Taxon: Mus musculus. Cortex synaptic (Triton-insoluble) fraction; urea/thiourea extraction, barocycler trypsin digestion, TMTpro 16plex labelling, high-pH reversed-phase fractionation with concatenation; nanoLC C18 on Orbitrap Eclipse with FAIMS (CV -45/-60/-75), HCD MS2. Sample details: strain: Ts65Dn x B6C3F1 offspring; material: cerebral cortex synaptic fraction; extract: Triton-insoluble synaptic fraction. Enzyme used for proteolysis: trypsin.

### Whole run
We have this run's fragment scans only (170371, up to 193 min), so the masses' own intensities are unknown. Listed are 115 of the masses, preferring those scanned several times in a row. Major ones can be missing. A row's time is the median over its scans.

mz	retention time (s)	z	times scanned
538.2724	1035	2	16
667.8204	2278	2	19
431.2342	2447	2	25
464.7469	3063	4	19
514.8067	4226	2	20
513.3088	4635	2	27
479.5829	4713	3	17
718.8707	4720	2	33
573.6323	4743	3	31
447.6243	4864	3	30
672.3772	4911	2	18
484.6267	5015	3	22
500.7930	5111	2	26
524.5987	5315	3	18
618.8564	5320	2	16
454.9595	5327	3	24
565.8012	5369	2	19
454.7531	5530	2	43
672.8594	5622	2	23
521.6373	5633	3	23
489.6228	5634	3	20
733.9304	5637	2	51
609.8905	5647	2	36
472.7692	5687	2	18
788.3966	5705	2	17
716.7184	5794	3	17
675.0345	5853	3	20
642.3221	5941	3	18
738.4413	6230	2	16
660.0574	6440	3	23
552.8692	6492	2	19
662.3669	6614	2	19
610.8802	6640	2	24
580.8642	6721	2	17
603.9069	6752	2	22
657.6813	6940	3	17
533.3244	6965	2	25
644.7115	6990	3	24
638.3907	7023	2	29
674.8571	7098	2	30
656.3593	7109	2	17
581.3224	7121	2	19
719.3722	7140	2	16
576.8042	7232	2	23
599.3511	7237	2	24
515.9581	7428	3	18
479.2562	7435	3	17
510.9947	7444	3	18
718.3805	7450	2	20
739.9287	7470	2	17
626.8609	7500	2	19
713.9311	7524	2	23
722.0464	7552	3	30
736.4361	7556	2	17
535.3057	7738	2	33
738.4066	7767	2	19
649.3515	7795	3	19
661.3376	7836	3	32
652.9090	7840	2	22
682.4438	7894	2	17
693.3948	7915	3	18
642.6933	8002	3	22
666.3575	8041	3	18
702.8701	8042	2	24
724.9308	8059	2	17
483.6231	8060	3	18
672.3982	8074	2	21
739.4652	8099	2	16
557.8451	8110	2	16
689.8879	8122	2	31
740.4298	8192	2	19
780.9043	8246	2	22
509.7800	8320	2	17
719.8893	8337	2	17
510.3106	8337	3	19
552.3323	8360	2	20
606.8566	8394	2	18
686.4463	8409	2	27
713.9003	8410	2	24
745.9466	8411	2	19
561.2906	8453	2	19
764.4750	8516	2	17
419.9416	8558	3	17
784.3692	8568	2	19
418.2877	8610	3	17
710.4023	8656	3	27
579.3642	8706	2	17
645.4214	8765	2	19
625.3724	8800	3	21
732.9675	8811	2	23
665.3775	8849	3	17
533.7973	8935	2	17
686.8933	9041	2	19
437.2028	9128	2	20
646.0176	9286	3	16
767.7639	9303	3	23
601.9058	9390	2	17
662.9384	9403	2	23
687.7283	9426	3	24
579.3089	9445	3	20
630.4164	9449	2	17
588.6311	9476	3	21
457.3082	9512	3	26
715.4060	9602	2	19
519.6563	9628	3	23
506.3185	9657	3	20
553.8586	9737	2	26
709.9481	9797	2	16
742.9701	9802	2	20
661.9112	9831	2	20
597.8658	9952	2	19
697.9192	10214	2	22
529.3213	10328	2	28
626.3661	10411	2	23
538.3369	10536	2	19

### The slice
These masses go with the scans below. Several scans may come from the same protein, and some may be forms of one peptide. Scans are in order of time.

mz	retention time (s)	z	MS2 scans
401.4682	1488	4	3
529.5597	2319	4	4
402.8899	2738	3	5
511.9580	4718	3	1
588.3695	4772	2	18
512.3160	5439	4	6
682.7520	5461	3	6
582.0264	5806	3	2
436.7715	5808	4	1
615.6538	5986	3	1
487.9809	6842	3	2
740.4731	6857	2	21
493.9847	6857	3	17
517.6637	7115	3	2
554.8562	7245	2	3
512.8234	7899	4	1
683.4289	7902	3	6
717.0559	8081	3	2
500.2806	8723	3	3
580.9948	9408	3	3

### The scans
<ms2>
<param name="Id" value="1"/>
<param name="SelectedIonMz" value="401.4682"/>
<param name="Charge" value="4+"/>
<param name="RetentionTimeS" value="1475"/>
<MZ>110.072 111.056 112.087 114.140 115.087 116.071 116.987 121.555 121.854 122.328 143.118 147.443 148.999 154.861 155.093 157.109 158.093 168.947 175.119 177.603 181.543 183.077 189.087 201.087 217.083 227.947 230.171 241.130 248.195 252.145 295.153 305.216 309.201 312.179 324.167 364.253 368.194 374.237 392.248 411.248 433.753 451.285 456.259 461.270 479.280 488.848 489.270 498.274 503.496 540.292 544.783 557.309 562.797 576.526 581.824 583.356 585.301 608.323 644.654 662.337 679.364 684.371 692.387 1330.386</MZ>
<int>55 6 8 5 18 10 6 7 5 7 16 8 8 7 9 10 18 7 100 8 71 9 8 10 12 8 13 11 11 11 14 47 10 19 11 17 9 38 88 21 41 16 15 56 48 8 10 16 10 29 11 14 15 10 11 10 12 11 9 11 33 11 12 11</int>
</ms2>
Annotation: [(110.072, "immonium H"), (112.087, "immonium R-NH3"), (157.109, "y1-H2O"), (158.093, "y1-NH3"), (175.119, "y1"), (183.077, "int EA-H2O"), (189.087, "int SE-CO"), (201.087, "int EA"), (217.083, "int SE"), (295.153, "y2-NH3"), (305.216, "intact tag"), (312.179, "y2"), (364.253, "a1"), (392.248, "b1"), (411.248, "y3"), (433.753, "y7^2"), (451.285, "a2"), (456.259, "int EAVR"), (461.270, "b2-H2O"), (479.280, "b2"), (489.270, "y8-H2O^2"), (498.274, "y8^2"), (540.292, "y4"), (562.797, "y9^2"), (608.323, "b3"), (679.364, "y5-NH3")]
Best hit: (+304.21)-SSEEAVREVHR [confident, 99%]
Protein: Tubulin polymerization-promoting protein (Tppp, Q7TQD2)

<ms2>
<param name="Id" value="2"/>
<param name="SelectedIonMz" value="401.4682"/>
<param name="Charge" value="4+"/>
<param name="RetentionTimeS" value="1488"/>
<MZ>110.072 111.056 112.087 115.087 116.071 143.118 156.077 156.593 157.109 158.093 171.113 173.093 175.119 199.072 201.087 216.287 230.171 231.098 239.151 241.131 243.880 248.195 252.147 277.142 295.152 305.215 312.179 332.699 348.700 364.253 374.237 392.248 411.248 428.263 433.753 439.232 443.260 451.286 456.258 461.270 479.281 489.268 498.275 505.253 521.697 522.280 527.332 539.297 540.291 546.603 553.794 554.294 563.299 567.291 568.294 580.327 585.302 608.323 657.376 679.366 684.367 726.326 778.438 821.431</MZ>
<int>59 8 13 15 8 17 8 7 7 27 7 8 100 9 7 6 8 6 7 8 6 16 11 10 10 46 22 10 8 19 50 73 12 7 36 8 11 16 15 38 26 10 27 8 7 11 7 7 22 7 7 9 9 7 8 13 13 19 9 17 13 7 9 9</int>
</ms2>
The same precursor as scan 1 and at about the same time. Shared peaks include scan 1's b2, b3, y1, y2, y3, y4, y7^2 and y8^2.
Annotation: [(110.072, "immonium H"), (112.087, "immonium R-NH3"), (143.118, "int AV-CO"), (156.593, "y2^2"), (157.109, "y1-H2O"), (158.093, "y1-NH3"), (171.113, "int AV"), (173.093, "int EA-CO"), (175.119, "y1"), (201.087, "int EA"), (295.152, "y2-NH3"), (305.215, "intact tag"), (312.179, "y2"), (348.700, "y5^2"), (364.253, "a1"), (392.248, "b1"), (411.248, "y3"), (433.753, "y7^2"), (451.286, "a2"), (456.258, "int EAVR"), (461.270, "b2-H2O"), (479.281, "b2"), (489.268, "y8-H2O^2"), (498.275, "y8^2"), (522.280, "y4-H2O"), (540.291, "y4"), (553.794, "y9-H2O^2"), (554.294, "y9-H2O^2 13C"), (580.327, "a3"), (608.323, "b3"), (679.366, "y5-NH3"), (778.438, "y6-NH3")]
Best hit: (+304.21)-SSEEAVREVHR [confident, 99%]
Protein: Tubulin polymerization-promoting protein (Tppp, Q7TQD2)

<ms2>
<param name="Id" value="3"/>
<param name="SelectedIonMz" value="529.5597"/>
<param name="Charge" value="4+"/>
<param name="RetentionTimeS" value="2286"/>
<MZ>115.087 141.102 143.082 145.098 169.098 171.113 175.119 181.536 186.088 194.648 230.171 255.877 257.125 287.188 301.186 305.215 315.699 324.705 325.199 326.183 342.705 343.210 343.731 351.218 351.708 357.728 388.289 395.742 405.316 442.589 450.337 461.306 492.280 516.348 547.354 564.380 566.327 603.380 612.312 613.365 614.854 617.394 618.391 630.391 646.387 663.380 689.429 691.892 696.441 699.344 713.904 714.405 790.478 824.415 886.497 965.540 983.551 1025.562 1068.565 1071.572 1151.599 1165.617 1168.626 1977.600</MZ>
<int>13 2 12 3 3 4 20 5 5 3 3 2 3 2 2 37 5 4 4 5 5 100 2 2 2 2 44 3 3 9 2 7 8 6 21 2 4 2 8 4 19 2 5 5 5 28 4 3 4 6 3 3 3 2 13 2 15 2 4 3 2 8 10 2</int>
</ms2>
Annotation: [(115.087, "a2"), (141.102, "int PA-CO"), (143.082, "b2"), (169.098, "int PA"), (175.119, "y1"), (186.088, "int AN"), (257.125, "b3"), (305.215, "intact tag"), (325.199, "y3-H2O"), (326.183, "y3-NH3"), (343.210, "y3"), (395.742, "b5^2"), (442.589, "y10^3"), (547.354, "int NK(+304.21)"), (566.327, "y8^2"), (612.312, "y6"), (614.854, "y9^2"), (617.394, "int PK(+304.21)S"), (618.391, "int ANK(+304.21)"), (663.380, "y10^2"), (689.429, "b4"), (699.344, "y7"), (713.904, "y11^2"), (714.405, "y11^2 13C"), (790.478, "b5"), (886.497, "int PK(+304.21)SPGD")]
Best hit: AANK(+304.21)TPPK(+304.21)SPGDPAR [confident, 99%]
Protein: Tubulin polymerization-promoting protein (Tppp, Q7TQD2)

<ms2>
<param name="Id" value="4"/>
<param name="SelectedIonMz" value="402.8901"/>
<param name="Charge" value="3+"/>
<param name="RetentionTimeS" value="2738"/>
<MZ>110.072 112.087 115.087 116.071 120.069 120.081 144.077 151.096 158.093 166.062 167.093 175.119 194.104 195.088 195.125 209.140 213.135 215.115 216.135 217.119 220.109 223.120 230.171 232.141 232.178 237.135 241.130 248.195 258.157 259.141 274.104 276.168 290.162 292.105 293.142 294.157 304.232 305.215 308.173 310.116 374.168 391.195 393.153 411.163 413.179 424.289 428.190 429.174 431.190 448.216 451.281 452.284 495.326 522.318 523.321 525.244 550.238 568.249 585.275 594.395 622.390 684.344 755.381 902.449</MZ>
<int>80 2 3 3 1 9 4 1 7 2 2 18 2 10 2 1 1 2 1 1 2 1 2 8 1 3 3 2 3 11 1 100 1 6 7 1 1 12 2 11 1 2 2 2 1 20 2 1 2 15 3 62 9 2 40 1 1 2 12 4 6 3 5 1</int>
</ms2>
Annotation: [(110.072, "immonium H"), (112.087, "immonium R-NH3"), (120.081, "immonium F"), (158.093, "y1-NH3"), (167.093, "int HG-CO"), (175.119, "y1"), (195.088, "int HG"), (209.140, "int VH-CO"), (237.135, "int VH"), (258.157, "y2-H2O"), (259.141, "y2-NH3"), (274.104, "int GDT"), (276.168, "y2"), (293.142, "y5^2"), (294.157, "int VHG"), (305.215, "intact tag"), (308.173, "int AVH"), (310.116, "int HGD"), (374.168, "y3-NH3"), (391.195, "y3"), (411.163, "int HGDT"), (424.289, "a1"), (431.190, "y4-NH3"), (448.216, "y4"), (452.284, "b1"), (495.326, "a2"), (523.321, "b2"), (568.249, "y5-NH3"), (585.275, "y5"), (594.395, "a3"), (622.390, "b3"), (684.344, "y6"), (755.381, "y7")]
Best hit: (+304.21)-FAVHGDTR [confident, 99%]
Protein: Tubulin polymerization-promoting protein (Tppp, Q7TQD2)

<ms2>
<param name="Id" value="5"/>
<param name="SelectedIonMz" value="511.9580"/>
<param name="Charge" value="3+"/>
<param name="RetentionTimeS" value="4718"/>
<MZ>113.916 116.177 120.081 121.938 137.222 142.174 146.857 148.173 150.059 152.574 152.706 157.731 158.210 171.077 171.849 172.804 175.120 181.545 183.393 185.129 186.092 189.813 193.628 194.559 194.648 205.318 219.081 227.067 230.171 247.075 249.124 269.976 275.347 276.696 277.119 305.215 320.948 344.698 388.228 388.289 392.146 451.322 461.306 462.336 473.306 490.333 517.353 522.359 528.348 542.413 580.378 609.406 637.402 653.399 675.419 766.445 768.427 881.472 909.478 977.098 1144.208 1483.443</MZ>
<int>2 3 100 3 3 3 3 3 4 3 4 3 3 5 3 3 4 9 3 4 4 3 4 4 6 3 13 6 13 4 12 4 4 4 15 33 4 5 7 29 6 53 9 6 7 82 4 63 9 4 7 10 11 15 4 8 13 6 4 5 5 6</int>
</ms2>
Annotation: [(120.081, "immonium F"), (219.081, "int DM-CO"), (247.075, "int DM"), (249.124, "int FE-CO"), (277.119, "int FE"), (305.215, "intact tag"), (392.146, "int FED"), (451.322, "y1"), (462.336, "a2"), (473.306, "b2-NH3"), (490.333, "b2"), (522.359, "y2"), (580.378, "int K(+304.21)F"), (609.406, "a3"), (637.402, "b3"), (653.399, "y3"), (766.445, "b4"), (768.427, "y4"), (881.472, "b5")]
Best hit: GK(+304.21)FEDMAK(+304.21) [confident, 99%]
Protein: High mobility group protein B1 (Hmgb1, P63158)

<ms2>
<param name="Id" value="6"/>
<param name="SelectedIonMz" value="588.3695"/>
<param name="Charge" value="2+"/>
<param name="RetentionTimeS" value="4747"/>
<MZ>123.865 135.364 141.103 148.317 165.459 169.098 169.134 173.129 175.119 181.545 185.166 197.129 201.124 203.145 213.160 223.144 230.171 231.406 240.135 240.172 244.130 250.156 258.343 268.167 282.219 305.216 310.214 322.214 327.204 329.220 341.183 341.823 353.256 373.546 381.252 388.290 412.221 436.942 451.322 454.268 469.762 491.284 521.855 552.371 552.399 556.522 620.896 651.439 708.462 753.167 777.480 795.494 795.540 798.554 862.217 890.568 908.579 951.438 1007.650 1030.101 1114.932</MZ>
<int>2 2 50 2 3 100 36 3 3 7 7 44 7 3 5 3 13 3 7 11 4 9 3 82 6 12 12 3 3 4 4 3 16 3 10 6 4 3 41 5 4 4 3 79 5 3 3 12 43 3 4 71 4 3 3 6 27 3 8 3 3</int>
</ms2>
Annotation: [(141.103, "a2"), (169.098, "b2"), (169.134, "int PV-CO"), (173.129, "int IS-CO"), (185.166, "int VI-CO"), (197.129, "int PV"), (201.124, "int IS"), (213.160, "int VI"), (240.172, "a3"), (244.130, "int SGV"), (250.156, "b3-H2O"), (268.167, "b3"), (305.216, "intact tag"), (310.214, "int PVI"), (353.256, "a4"), (381.252, "b4"), (451.322, "y1"), (454.268, "int PVISG"), (552.371, "y2"), (651.439, "y3"), (708.462, "y4"), (777.480, "y5-H2O"), (795.494, "y5"), (890.568, "y6-H2O"), (908.579, "y6"), (1007.650, "y7")]
Best hit: APVISGVTK(+304.21) [confident, 99%]
Protein: Tubulin polymerization-promoting protein (Tppp, Q7TQD2)

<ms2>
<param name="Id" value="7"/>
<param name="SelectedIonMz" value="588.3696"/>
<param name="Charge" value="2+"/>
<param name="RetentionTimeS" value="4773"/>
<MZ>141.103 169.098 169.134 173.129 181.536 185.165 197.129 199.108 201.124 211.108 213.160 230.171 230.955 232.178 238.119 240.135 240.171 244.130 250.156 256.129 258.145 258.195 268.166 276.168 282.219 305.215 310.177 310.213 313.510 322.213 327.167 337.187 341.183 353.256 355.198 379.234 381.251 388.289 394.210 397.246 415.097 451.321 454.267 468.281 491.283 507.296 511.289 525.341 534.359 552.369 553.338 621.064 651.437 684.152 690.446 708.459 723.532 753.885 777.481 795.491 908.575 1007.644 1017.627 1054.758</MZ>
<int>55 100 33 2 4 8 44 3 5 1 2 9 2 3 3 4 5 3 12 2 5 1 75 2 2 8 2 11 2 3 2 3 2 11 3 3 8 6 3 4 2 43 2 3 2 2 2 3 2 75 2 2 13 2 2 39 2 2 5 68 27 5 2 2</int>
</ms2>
Same precursor as scan 6 and at about the same time. Shared peaks include that scan's b4, y1, y2, y3, y4, y5, y6 and y7.
Annotation: [(141.103, "a2"), (169.098, "b2"), (169.134, "int PV-CO"), (173.129, "int IS-CO"), (185.165, "int VI-CO"), (197.129, "int PV"), (201.124, "int IS"), (213.160, "int VI"), (240.135, "int ISG-H2O"), (240.171, "a3"), (244.130, "int SGV"), (250.156, "b3-H2O"), (258.145, "int ISG"), (268.166, "b3"), (305.215, "intact tag"), (310.213, "int PVI"), (353.256, "a4"), (381.251, "b4"), (397.246, "int PVIS"), (451.321, "y1"), (454.267, "int PVISG"), (468.281, "b5"), (507.296, "b6-H2O"), (534.359, "y2-H2O"), (552.369, "y2"), (553.338, "int PVISGV"), (651.437, "y3"), (690.446, "y4-H2O"), (708.459, "y4"), (777.481, "y5-H2O"), (795.491, "y5"), (908.575, "y6"), (1007.644, "y7")]
Best hit: APVISGVTK(+304.21) [confident, 99%]
Protein: Tubulin polymerization-promoting protein (Tppp, Q7TQD2)

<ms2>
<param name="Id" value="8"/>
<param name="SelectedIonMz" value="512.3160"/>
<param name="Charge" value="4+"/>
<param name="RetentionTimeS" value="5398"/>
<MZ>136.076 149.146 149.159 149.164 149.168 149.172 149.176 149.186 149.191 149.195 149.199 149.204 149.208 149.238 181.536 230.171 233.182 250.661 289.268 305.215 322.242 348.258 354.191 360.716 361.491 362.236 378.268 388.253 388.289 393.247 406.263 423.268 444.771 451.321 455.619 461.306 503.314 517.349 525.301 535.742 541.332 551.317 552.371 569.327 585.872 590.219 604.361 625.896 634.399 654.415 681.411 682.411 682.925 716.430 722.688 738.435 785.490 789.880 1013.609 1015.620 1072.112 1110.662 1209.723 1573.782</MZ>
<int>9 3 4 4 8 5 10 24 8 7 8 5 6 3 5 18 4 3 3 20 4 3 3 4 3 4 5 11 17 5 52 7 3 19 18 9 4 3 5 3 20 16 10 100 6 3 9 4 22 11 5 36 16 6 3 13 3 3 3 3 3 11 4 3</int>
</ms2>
Annotation: [(136.076, "immonium Y"), (305.215, "intact tag"), (360.716, "y4-H2O^2"), (378.268, "a1"), (406.263, "b1"), (423.268, "y6^3"), (451.321, "y1"), (455.619, "y7^3"), (541.332, "a2"), (551.317, "b2-H2O"), (552.371, "y2"), (569.327, "b2"), (585.872, "y5^2"), (634.399, "y6^2"), (654.415, "a3"), (681.411, "y3"), (682.411, "b3"), (682.925, "y7^2"), (716.430, "int PK(+304.21)GE"), (738.435, "y4")]
Best hit: (+304.21)-TYIPPK(+304.21)GETK(+304.21) [confident, 99%]
Protein: High mobility group protein B1 (Hmgb1, P63158)

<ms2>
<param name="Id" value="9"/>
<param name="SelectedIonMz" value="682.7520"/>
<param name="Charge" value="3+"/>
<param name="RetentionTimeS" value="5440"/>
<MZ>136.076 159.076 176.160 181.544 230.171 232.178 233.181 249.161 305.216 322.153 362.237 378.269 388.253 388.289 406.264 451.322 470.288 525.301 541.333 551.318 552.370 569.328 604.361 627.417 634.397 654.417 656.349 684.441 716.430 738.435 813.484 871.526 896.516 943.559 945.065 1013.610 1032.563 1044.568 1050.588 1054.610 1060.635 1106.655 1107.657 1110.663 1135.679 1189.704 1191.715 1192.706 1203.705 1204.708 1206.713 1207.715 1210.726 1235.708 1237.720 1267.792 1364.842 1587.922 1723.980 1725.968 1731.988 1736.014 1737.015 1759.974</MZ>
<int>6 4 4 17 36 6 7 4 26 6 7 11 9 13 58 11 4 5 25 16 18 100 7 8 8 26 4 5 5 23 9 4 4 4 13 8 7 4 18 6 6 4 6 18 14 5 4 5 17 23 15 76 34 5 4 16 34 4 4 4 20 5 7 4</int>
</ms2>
The same neutral mass as scan 8, in a different charge state. Recurring here: that scan's b1, b2, y1, y2, y4 and y6^2.
Annotation: [(136.076, "immonium Y"), (305.216, "intact tag"), (378.269, "a1"), (406.264, "b1"), (451.322, "y1"), (541.333, "a2"), (551.318, "b2-H2O"), (552.370, "y2"), (569.328, "b2"), (627.417, "int PPK(+304.21)"), (634.397, "y6^2"), (654.417, "a3"), (684.441, "int PPK(+304.21)G"), (716.430, "int PK(+304.21)GE"), (738.435, "y4"), (813.484, "int PPK(+304.21)GE"), (1267.792, "y6"), (1364.842, "y7")]
Best hit: (+304.21)-TYIPPK(+304.21)GETK(+304.21) [confident, 99%]
Protein: High mobility group protein B1 (Hmgb1, P63158)

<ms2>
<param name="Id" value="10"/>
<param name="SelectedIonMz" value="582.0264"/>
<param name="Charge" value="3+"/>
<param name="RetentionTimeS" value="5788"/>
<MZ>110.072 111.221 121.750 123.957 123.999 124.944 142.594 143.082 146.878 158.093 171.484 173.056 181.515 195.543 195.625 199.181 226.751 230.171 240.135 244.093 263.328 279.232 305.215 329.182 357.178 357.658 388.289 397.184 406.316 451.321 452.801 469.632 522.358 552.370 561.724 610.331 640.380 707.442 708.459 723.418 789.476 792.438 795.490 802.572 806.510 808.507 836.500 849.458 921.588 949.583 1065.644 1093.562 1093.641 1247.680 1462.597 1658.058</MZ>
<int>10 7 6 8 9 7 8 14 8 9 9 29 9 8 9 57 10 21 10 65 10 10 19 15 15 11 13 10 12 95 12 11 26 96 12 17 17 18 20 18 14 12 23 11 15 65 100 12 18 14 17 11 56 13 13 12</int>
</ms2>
Relative to scan 7, this peptide measures about 568.33 Da heavier. The peaks in common include that scan's y1, y2, y4 and y5. Shifted by that mass: scan 7's b3 to 836.500 (b8 here), b4 to 949.583 (b9 here).
Annotation: [(199.181, "a2"), (305.215, "intact tag"), (451.321, "y1"), (552.370, "y2"), (640.380, "b6"), (708.459, "y4"), (795.490, "y5"), (808.507, "a8"), (836.500, "b8"), (921.588, "a9"), (949.583, "b9"), (1065.644, "a11"), (1093.641, "b11")]
Best hit: LIEGRAPVISGVTK(+304.21) [confident, 99%]
Protein: Tubulin polymerization-promoting protein (Tppp, Q7TQD2)

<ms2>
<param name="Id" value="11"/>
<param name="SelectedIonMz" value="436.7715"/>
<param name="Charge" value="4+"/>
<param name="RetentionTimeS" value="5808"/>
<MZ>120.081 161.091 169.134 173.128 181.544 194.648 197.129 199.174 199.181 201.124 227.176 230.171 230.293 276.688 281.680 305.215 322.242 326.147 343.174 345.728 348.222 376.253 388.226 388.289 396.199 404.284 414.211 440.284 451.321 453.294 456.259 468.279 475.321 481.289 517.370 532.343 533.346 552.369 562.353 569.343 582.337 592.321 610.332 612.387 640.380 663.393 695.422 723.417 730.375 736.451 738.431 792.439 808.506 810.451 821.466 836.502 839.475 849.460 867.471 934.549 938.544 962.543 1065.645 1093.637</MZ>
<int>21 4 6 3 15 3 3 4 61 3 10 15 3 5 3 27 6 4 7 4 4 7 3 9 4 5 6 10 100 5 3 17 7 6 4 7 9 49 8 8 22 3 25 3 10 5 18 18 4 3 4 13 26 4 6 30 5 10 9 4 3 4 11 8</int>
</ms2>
The same neutral mass as scan 10, in a different charge state and at about the same time. Shared peaks include that scan's b6, b8, b11, y1 and y2.
Annotation: [(199.181, "a2"), (227.176, "b2"), (276.688, "y2^2"), (305.215, "intact tag"), (343.174, "int EGR"), (345.728, "y4-H2O^2"), (414.211, "int EGRA"), (451.321, "y1"), (456.259, "int IEGR"), (552.369, "y2"), (569.343, "b5"), (612.387, "a6"), (640.380, "b6"), (808.506, "a8"), (836.502, "b8"), (1065.645, "a11"), (1093.637, "b11")]
Best hit: LIEGRAPVISGVTK(+304.21) [confident, 99%]
Protein: Tubulin polymerization-promoting protein (Tppp, Q7TQD2)

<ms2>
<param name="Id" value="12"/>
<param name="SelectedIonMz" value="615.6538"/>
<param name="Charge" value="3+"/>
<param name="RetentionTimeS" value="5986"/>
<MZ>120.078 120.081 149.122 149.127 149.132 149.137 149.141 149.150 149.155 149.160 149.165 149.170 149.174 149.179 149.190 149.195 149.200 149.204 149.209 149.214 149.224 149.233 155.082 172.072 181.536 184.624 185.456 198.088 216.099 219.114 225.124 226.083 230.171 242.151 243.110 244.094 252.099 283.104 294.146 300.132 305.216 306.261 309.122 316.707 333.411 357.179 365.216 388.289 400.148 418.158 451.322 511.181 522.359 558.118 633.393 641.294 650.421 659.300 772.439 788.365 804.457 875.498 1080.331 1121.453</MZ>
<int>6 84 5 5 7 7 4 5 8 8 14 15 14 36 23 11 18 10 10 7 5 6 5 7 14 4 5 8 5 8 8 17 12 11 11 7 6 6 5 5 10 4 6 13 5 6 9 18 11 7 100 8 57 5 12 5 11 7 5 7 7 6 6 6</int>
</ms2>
Annotation: [(120.081, "immonium F"), (172.072, "int GN"), (198.088, "int TN-H2O"), (216.099, "int TN"), (219.114, "int FA"), (225.124, "b2-NH3"), (242.151, "b2"), (243.110, "int NQ"), (244.094, "int QD"), (300.132, "int GNQ"), (305.216, "intact tag"), (357.179, "b3"), (418.158, "int DTNS"), (451.322, "y1"), (522.359, "y2"), (633.393, "y3-NH3"), (641.294, "b6-H2O"), (650.421, "y3"), (659.300, "b6"), (788.365, "b7-H2O"), (804.457, "y5-NH3"), (875.498, "y6-NH3")]
Best hit: LQDTNSFFAGNQAK(+304.21) [probable, 90%]
Protein: Calcium/calmodulin-dependent protein kinase II inhibitor 2 (Camk2n2, Q78WH7)

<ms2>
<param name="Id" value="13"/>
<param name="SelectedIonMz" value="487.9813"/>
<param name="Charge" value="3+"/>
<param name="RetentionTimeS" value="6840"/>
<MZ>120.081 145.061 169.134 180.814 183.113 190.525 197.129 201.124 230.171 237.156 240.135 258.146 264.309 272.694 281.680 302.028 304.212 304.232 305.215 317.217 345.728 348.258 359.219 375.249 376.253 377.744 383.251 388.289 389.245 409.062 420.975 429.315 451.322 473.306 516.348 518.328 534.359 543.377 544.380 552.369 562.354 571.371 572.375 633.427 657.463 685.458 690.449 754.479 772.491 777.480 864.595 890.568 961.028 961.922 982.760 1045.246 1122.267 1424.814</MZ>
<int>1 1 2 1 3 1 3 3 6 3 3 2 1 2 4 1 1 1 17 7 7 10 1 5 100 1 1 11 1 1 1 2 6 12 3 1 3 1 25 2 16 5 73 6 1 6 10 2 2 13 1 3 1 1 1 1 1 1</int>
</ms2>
Annotation: [(145.061, "int SG"), (169.134, "int PV-CO"), (183.113, "int VT(-18.01)"), (197.129, "int PV"), (201.124, "int IS"), (240.135, "int GVT(-18.01)"), (258.146, "int ISG"), (305.215, "intact tag"), (317.217, "y3^2"), (345.728, "y4^2"), (348.258, "a1"), (376.253, "b1"), (389.245, "y5^2"), (451.322, "y1"), (473.306, "b2"), (516.348, "y2-H2O"), (534.359, "y2"), (544.380, "a3"), (572.375, "b3"), (633.427, "y3"), (657.463, "a4"), (685.458, "b4"), (690.449, "y4"), (754.479, "b5-H2O"), (772.491, "b5"), (777.480, "y5"), (890.568, "y6")]
Best hit: (+304.21)-APVISGVT(-18.01)K(+304.21) [probable, 90%]
Protein: Tubulin polymerization-promoting protein (Tppp, Q7TQD2)

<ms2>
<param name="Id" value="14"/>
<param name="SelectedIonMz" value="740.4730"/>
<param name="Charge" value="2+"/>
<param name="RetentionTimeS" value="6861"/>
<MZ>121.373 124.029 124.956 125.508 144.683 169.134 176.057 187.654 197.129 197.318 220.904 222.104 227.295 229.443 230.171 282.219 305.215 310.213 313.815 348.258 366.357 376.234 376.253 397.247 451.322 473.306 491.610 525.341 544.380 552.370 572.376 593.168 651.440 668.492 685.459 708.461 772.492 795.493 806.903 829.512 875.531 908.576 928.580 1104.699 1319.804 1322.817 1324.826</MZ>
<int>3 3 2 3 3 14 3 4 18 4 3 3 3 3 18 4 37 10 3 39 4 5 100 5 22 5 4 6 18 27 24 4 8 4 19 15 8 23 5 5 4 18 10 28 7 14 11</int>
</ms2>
Against scan 7, this peptide measures about 304.21 Da heavier. Shared peaks include that scan's y1, y2, y3, y4, y5 and y6. Shifted by that mass: that scan's b2 to 473.306, b3 to 572.376, b4 to 685.459, b5 to 772.492.
Annotation: [(169.134, "int PV-CO"), (197.129, "int PV"), (305.215, "intact tag"), (310.213, "int PVI"), (348.258, "a1"), (376.253, "b1"), (397.247, "int PVIS"), (451.322, "y1"), (473.306, "b2"), (544.380, "a3"), (552.370, "y2"), (572.376, "b3"), (651.440, "y3"), (685.459, "b4"), (708.461, "y4"), (772.492, "b5"), (795.493, "y5"), (829.512, "b6"), (908.576, "y6"), (928.580, "b7"), (1104.699, "y8")]
Best hit: (+304.21)-APVISGVTK(+304.21) [confident, 99%]
Protein: Tubulin polymerization-promoting protein (Tppp, Q7TQD2)

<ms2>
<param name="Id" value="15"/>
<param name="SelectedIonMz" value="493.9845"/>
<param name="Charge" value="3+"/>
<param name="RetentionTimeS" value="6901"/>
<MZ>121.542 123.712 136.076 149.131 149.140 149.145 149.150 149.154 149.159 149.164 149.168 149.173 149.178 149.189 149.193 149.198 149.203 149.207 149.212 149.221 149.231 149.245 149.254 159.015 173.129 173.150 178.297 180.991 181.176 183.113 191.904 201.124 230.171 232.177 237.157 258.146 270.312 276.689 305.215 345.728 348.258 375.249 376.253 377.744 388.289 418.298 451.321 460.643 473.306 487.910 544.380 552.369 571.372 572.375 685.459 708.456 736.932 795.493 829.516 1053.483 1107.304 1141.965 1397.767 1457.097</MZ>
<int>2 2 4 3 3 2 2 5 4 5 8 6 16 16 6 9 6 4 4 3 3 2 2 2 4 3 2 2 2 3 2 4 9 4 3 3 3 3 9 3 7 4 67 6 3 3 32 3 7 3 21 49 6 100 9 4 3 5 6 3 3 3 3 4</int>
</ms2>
Same neutral mass as scan 14, in a different charge state. The peaks in common include scan 14's b2, b3, b4, b6, y1, y2, y4 and y5.
Annotation: [(173.129, "int IS-CO"), (183.113, "int IS-H2O"), (201.124, "int IS"), (258.146, "int ISG"), (276.689, "y2^2"), (305.215, "intact tag"), (345.728, "y4-H2O^2"), (348.258, "a1"), (376.253, "b1"), (451.321, "y1"), (473.306, "b2"), (544.380, "a3"), (552.369, "y2"), (572.375, "b3"), (685.459, "b4"), (708.456, "y4"), (795.493, "y5"), (829.516, "b6")]
Best hit: (+304.21)-APVISGVTK(+304.21) [confident, 99%]
Protein: Tubulin polymerization-promoting protein (Tppp, Q7TQD2)

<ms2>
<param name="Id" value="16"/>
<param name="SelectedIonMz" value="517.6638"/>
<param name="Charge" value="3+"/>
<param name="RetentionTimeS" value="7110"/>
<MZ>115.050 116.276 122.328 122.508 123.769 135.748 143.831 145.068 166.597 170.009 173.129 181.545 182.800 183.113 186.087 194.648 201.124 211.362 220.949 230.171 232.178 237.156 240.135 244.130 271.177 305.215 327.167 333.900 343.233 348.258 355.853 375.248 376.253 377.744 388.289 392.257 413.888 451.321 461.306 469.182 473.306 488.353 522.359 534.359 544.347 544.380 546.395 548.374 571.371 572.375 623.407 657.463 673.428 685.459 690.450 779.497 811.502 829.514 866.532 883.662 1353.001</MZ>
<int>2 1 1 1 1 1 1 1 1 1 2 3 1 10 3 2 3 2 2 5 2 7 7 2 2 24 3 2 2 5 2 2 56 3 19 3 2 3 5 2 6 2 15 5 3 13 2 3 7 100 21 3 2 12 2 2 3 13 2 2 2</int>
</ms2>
Compared with scan 15, this peptide measures about 71.04 Da heavier. Recurring here: that scan's b1, b2, b3, b4 and b6. Moved by the same mass: that scan's y1 to 522.359 (y2 here), y2 to 623.407 (y3 here), y4 to 779.497 (y5 here), y5 to 866.532 (y6 here).
Annotation: [(173.129, "int IS-CO"), (183.113, "int IS-H2O"), (201.124, "int IS"), (244.130, "int SGV"), (305.215, "intact tag"), (348.258, "a1"), (376.253, "b1"), (473.306, "b2"), (522.359, "y2"), (534.359, "int TK(+304.21)"), (544.380, "a3"), (572.375, "b3"), (623.407, "y3"), (657.463, "a4"), (685.459, "b4"), (690.450, "int GVTK(+304.21)"), (779.497, "y5"), (811.502, "b6-H2O"), (829.514, "b6"), (866.532, "y6")]
Best hit: (+304.21)-APVISGVTK(+304.21)A [confident, 99%]
Protein: Tubulin polymerization-promoting protein (Tppp, Q7TQD2)

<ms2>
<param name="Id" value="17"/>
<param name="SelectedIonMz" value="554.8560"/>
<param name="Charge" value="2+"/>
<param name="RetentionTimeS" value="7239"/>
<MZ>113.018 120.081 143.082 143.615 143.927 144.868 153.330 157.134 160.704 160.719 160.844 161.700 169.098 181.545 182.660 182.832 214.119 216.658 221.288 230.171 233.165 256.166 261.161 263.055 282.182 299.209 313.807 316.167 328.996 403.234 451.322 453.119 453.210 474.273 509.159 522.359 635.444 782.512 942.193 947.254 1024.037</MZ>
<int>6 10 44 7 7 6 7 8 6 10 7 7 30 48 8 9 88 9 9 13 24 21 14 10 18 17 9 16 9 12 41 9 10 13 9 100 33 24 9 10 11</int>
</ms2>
Annotation: [(120.081, "immonium F"), (143.082, "b2"), (214.119, "b3"), (233.165, "int LF-CO"), (256.166, "int AAL"), (261.161, "int LF"), (403.234, "int AALF"), (451.322, "y1"), (474.273, "b5"), (522.359, "y2"), (635.444, "y3"), (782.512, "y4")]
Best hit: AAALFIAK(+304.21) [confident, 99%]
Protein: Tubulin polyglutamylase complex subunit 1 (Tpgs1, Q99MS8)

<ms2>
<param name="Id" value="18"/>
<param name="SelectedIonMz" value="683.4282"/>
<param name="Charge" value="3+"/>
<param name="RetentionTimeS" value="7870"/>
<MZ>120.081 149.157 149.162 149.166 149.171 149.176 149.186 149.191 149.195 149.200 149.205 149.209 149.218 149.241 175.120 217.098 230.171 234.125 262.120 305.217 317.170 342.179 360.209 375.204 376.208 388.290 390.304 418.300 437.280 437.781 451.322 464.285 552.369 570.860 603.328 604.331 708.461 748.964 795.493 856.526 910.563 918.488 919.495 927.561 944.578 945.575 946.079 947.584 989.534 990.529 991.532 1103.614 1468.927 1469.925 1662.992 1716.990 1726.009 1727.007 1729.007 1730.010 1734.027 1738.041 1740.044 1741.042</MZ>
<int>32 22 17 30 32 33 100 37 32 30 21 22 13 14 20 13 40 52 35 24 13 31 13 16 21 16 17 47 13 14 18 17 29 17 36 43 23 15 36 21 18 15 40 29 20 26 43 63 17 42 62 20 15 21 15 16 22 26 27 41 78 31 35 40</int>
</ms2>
Relative to scan 10, the neutral mass is about 304.21 Da heavier. Shared peaks include scan 10's y1, y2, y4 and y5.
Annotation: [(305.217, "intact tag"), (390.304, "a1"), (418.300, "b1"), (437.280, "b5^2"), (437.781, "b5^2 13C"), (451.322, "y1"), (464.285, "b6-NH3^2"), (552.369, "y2"), (570.860, "b8^2"), (708.461, "y4"), (748.964, "b12^2"), (795.493, "y5"), (856.526, "b5-NH3"), (927.561, "b6-NH3")]
Best hit: (+304.21)-LIEGRAPVISGVTK(+304.21) [confident, 99%]
Protein: Tubulin polymerization-promoting protein (Tppp, Q7TQD2)

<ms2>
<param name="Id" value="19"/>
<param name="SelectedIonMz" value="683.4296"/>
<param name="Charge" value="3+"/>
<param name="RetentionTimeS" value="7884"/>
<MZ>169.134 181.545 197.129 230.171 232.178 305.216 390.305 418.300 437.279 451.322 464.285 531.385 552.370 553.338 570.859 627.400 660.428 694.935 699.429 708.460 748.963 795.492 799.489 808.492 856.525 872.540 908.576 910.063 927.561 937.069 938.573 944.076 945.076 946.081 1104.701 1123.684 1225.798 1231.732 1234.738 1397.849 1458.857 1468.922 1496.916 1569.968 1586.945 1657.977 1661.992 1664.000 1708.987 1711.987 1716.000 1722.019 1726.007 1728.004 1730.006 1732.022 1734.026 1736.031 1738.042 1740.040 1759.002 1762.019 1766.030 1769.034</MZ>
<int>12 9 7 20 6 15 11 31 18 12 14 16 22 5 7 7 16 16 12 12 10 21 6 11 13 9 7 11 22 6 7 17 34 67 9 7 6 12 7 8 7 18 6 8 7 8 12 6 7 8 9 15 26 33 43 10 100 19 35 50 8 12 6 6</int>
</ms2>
Same precursor as scan 18 and at about the same time. Shared peaks include scan 18's b1, b5^2, b8^2, b12^2, y1, y2, y4 and y5.
Annotation: [(305.216, "intact tag"), (390.305, "a1"), (418.300, "b1"), (437.279, "b5^2"), (451.322, "y1"), (464.285, "b6-NH3^2"), (531.385, "b2"), (552.370, "y2"), (553.338, "int PVISGV"), (570.859, "b8^2"), (627.400, "b9^2"), (660.428, "b3"), (694.935, "y11^2"), (699.429, "b11^2"), (708.460, "y4"), (748.963, "b12^2"), (795.492, "y5"), (799.489, "b13^2"), (856.525, "b5-NH3"), (908.576, "y6"), (927.561, "b6-NH3"), (1104.701, "y8"), (1123.684, "b8-NH3"), (1397.849, "b11"), (1468.922, "a12"), (1496.916, "b12")]
Best hit: (+304.21)-LIEGRAPVISGVTK(+304.21) [confident, 99%]
Protein: Tubulin polymerization-promoting protein (Tppp, Q7TQD2)

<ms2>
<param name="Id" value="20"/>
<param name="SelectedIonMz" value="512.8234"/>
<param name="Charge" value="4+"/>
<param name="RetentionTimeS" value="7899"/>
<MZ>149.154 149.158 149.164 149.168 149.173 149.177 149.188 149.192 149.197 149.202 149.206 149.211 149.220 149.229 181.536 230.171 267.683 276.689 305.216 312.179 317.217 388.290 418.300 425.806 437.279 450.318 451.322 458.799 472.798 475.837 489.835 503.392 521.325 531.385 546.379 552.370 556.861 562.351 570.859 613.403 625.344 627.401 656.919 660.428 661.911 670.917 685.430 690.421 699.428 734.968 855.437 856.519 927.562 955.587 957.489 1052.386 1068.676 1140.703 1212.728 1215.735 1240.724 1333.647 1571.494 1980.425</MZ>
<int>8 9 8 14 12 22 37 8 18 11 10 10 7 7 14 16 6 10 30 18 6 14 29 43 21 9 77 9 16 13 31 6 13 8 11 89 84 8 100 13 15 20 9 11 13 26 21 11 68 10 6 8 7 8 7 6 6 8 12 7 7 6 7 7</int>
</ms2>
The same neutral mass as scan 18, at another charge and at about the same time. The peaks in common include scan 18's b1, b5^2, b8^2, y1 and y2.
Annotation: [(267.683, "y2-H2O^2"), (276.689, "y2^2"), (305.216, "intact tag"), (317.217, "y3-H2O^2"), (418.300, "b1"), (437.279, "b5^2"), (451.322, "y1"), (472.798, "b6^2"), (503.392, "a2"), (521.325, "b7^2"), (531.385, "b2"), (552.370, "y2"), (562.351, "b8-NH3^2"), (570.859, "b8^2"), (627.401, "b9^2"), (660.428, "b3"), (661.911, "b10-H2O^2"), (670.917, "b10^2"), (690.421, "b11-H2O^2"), (699.428, "b11^2"), (856.519, "b5-NH3"), (927.562, "b6-NH3"), (1140.703, "b8")]
Best hit: (+304.21)-LIEGRAPVISGVTK(+304.21) [confident, 99%]
Protein: Tubulin polymerization-promoting protein (Tppp, Q7TQD2)

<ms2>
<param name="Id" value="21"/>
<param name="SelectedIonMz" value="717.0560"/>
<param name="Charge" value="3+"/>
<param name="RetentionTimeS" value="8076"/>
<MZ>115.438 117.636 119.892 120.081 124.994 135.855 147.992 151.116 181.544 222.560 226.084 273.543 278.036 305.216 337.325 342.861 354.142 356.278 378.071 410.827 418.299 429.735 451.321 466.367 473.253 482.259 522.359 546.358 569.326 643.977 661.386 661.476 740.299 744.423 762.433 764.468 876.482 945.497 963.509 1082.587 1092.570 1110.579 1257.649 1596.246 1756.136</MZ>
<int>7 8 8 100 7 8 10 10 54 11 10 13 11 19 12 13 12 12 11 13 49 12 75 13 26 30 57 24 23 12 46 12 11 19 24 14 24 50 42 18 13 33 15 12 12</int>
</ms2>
Against scan 12, this peptide measures about 304.21 Da heavier. Shared peaks include that scan's y1 and y2. Moved by the same mass: that scan's b2 to 546.358, b3 to 661.386, b6 to 963.509.
Annotation: [(120.081, "immonium F"), (305.216, "intact tag"), (418.299, "b1"), (451.321, "y1"), (522.359, "y2"), (546.358, "b2"), (661.386, "b3"), (744.423, "b4-H2O"), (762.433, "b4"), (764.468, "y4"), (876.482, "b5"), (945.497, "b6-H2O"), (963.509, "b6"), (1082.587, "a7"), (1092.570, "b7-H2O"), (1110.579, "b7"), (1257.649, "b8")]
Best hit: (+304.21)-LQDTNSFFAGNQAK(+304.21) [confident, 99%]
Protein: Calcium/calmodulin-dependent protein kinase II inhibitor 2 (Camk2n2, Q78WH7)

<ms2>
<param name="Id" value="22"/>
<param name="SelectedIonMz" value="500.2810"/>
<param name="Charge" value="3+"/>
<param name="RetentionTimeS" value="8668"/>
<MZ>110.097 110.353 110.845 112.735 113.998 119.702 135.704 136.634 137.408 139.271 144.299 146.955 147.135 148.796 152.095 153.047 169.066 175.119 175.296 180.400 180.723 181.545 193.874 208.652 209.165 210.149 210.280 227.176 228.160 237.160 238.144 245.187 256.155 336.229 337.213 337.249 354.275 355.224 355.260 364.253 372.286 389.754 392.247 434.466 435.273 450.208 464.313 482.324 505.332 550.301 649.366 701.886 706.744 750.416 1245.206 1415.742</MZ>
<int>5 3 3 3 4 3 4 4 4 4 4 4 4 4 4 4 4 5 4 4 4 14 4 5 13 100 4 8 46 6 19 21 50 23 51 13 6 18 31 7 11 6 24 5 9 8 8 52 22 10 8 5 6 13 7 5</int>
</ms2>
Annotation: [(175.119, "y1"), (364.253, "a1"), (392.247, "b1"), (435.273, "y3"), (505.332, "b2"), (550.301, "y4"), (649.366, "y5"), (750.416, "y6")]
Best hit: (+304.21)-SIPM(+15.99)TVDFIR [probable, 90%]
Protein: Hypoxanthine-guanine phosphoribosyltransferase (Hprt1, P00493)

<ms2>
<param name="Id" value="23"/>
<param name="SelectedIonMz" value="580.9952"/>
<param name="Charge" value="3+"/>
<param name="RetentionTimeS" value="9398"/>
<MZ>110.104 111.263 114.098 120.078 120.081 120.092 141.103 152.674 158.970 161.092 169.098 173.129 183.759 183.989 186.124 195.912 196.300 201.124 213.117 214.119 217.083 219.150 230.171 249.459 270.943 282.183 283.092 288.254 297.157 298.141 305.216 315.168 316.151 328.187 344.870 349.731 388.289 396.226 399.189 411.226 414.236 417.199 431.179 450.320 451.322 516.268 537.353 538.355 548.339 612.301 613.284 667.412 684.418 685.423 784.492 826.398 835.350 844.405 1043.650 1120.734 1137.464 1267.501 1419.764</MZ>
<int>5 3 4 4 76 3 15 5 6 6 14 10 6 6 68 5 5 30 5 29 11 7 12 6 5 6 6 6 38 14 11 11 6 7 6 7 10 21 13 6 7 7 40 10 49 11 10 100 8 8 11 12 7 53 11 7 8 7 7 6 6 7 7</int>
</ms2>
Annotation: [(120.081, "immonium F"), (173.129, "int VT-CO"), (186.124, "a2"), (201.124, "int VT"), (214.119, "b2"), (217.083, "int TD"), (297.157, "b3-H2O"), (298.141, "b3-NH3"), (305.216, "intact tag"), (315.168, "b3"), (316.151, "int VTD"), (328.187, "int VDI"), (396.226, "b4-H2O"), (414.236, "b4"), (417.199, "int TVTD"), (431.179, "int TDVD"), (451.322, "y1"), (538.355, "y2"), (612.301, "b6-H2O"), (613.284, "b6-NH3"), (667.412, "y3-H2O"), (685.423, "y3"), (784.492, "y4"), (826.398, "b8-H2O"), (844.405, "b8")]
Best hit: NVTVTDVDIVFSK(+304.21) [confident, 99%]
Protein: Tubulin polymerization-promoting protein (Tppp, Q7TQD2)

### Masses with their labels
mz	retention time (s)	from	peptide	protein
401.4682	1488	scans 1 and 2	(+304.21)-SSEEAVREVHR	Tppp
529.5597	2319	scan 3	AANK(+304.21)TPPK(+304.21)SPGDPAR	Tppp
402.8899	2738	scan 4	(+304.21)-FAVHGDTR	Tppp
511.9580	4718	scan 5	GK(+304.21)FEDMAK(+304.21)	Hmgb1
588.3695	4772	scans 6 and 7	APVISGVTK(+304.21)	Tppp
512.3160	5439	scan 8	(+304.21)-TYIPPK(+304.21)GETK(+304.21)	Hmgb1
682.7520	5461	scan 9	(+304.21)-TYIPPK(+304.21)GETK(+304.21)	Hmgb1
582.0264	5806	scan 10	LIEGRAPVISGVTK(+304.21)	Tppp
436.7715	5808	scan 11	LIEGRAPVISGVTK(+304.21)	Tppp
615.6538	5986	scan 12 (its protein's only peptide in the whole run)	LQDTNSFFAGNQAK(+304.21)	Camk2n2 (rests on one peptide)
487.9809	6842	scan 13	(+304.21)-APVISGVT(-18.01)K(+304.21)	Tppp
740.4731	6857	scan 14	(+304.21)-APVISGVTK(+304.21)	Tppp
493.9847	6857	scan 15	(+304.21)-APVISGVTK(+304.21)	Tppp
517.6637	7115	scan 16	(+304.21)-APVISGVTK(+304.21)A	Tppp
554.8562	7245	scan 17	AAALFIAK(+304.21)	Tpgs1
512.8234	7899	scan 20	(+304.21)-LIEGRAPVISGVTK(+304.21)	Tppp
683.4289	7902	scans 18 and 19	(+304.21)-LIEGRAPVISGVTK(+304.21)	Tppp
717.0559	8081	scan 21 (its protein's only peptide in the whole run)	(+304.21)-LQDTNSFFAGNQAK(+304.21)	Camk2n2 (rests on one peptide)
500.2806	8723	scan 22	(+304.21)-SIPM(+15.99)TVDFIR	Hprt1
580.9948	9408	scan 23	NVTVTDVDIVFSK(+304.21)	Tppp

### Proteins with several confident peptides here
- Scans 1, 2, 3, 4, 6, 7, 10, 11, 13, 14, 15, 16, 18, 19, 20 and 23: 7 peptides of Tubulin polymerization-promoting protein (Tppp, Q7TQD2). These scans cover residues 11-25, 57-64, 89-101 and 131-156 of its 218 residues.
- Scans 5, 8 and 9: 2 peptides of High mobility group protein B1 (Hmgb1, P63158). These scans cover residues 58-65 and 77-86 of its 215 residues.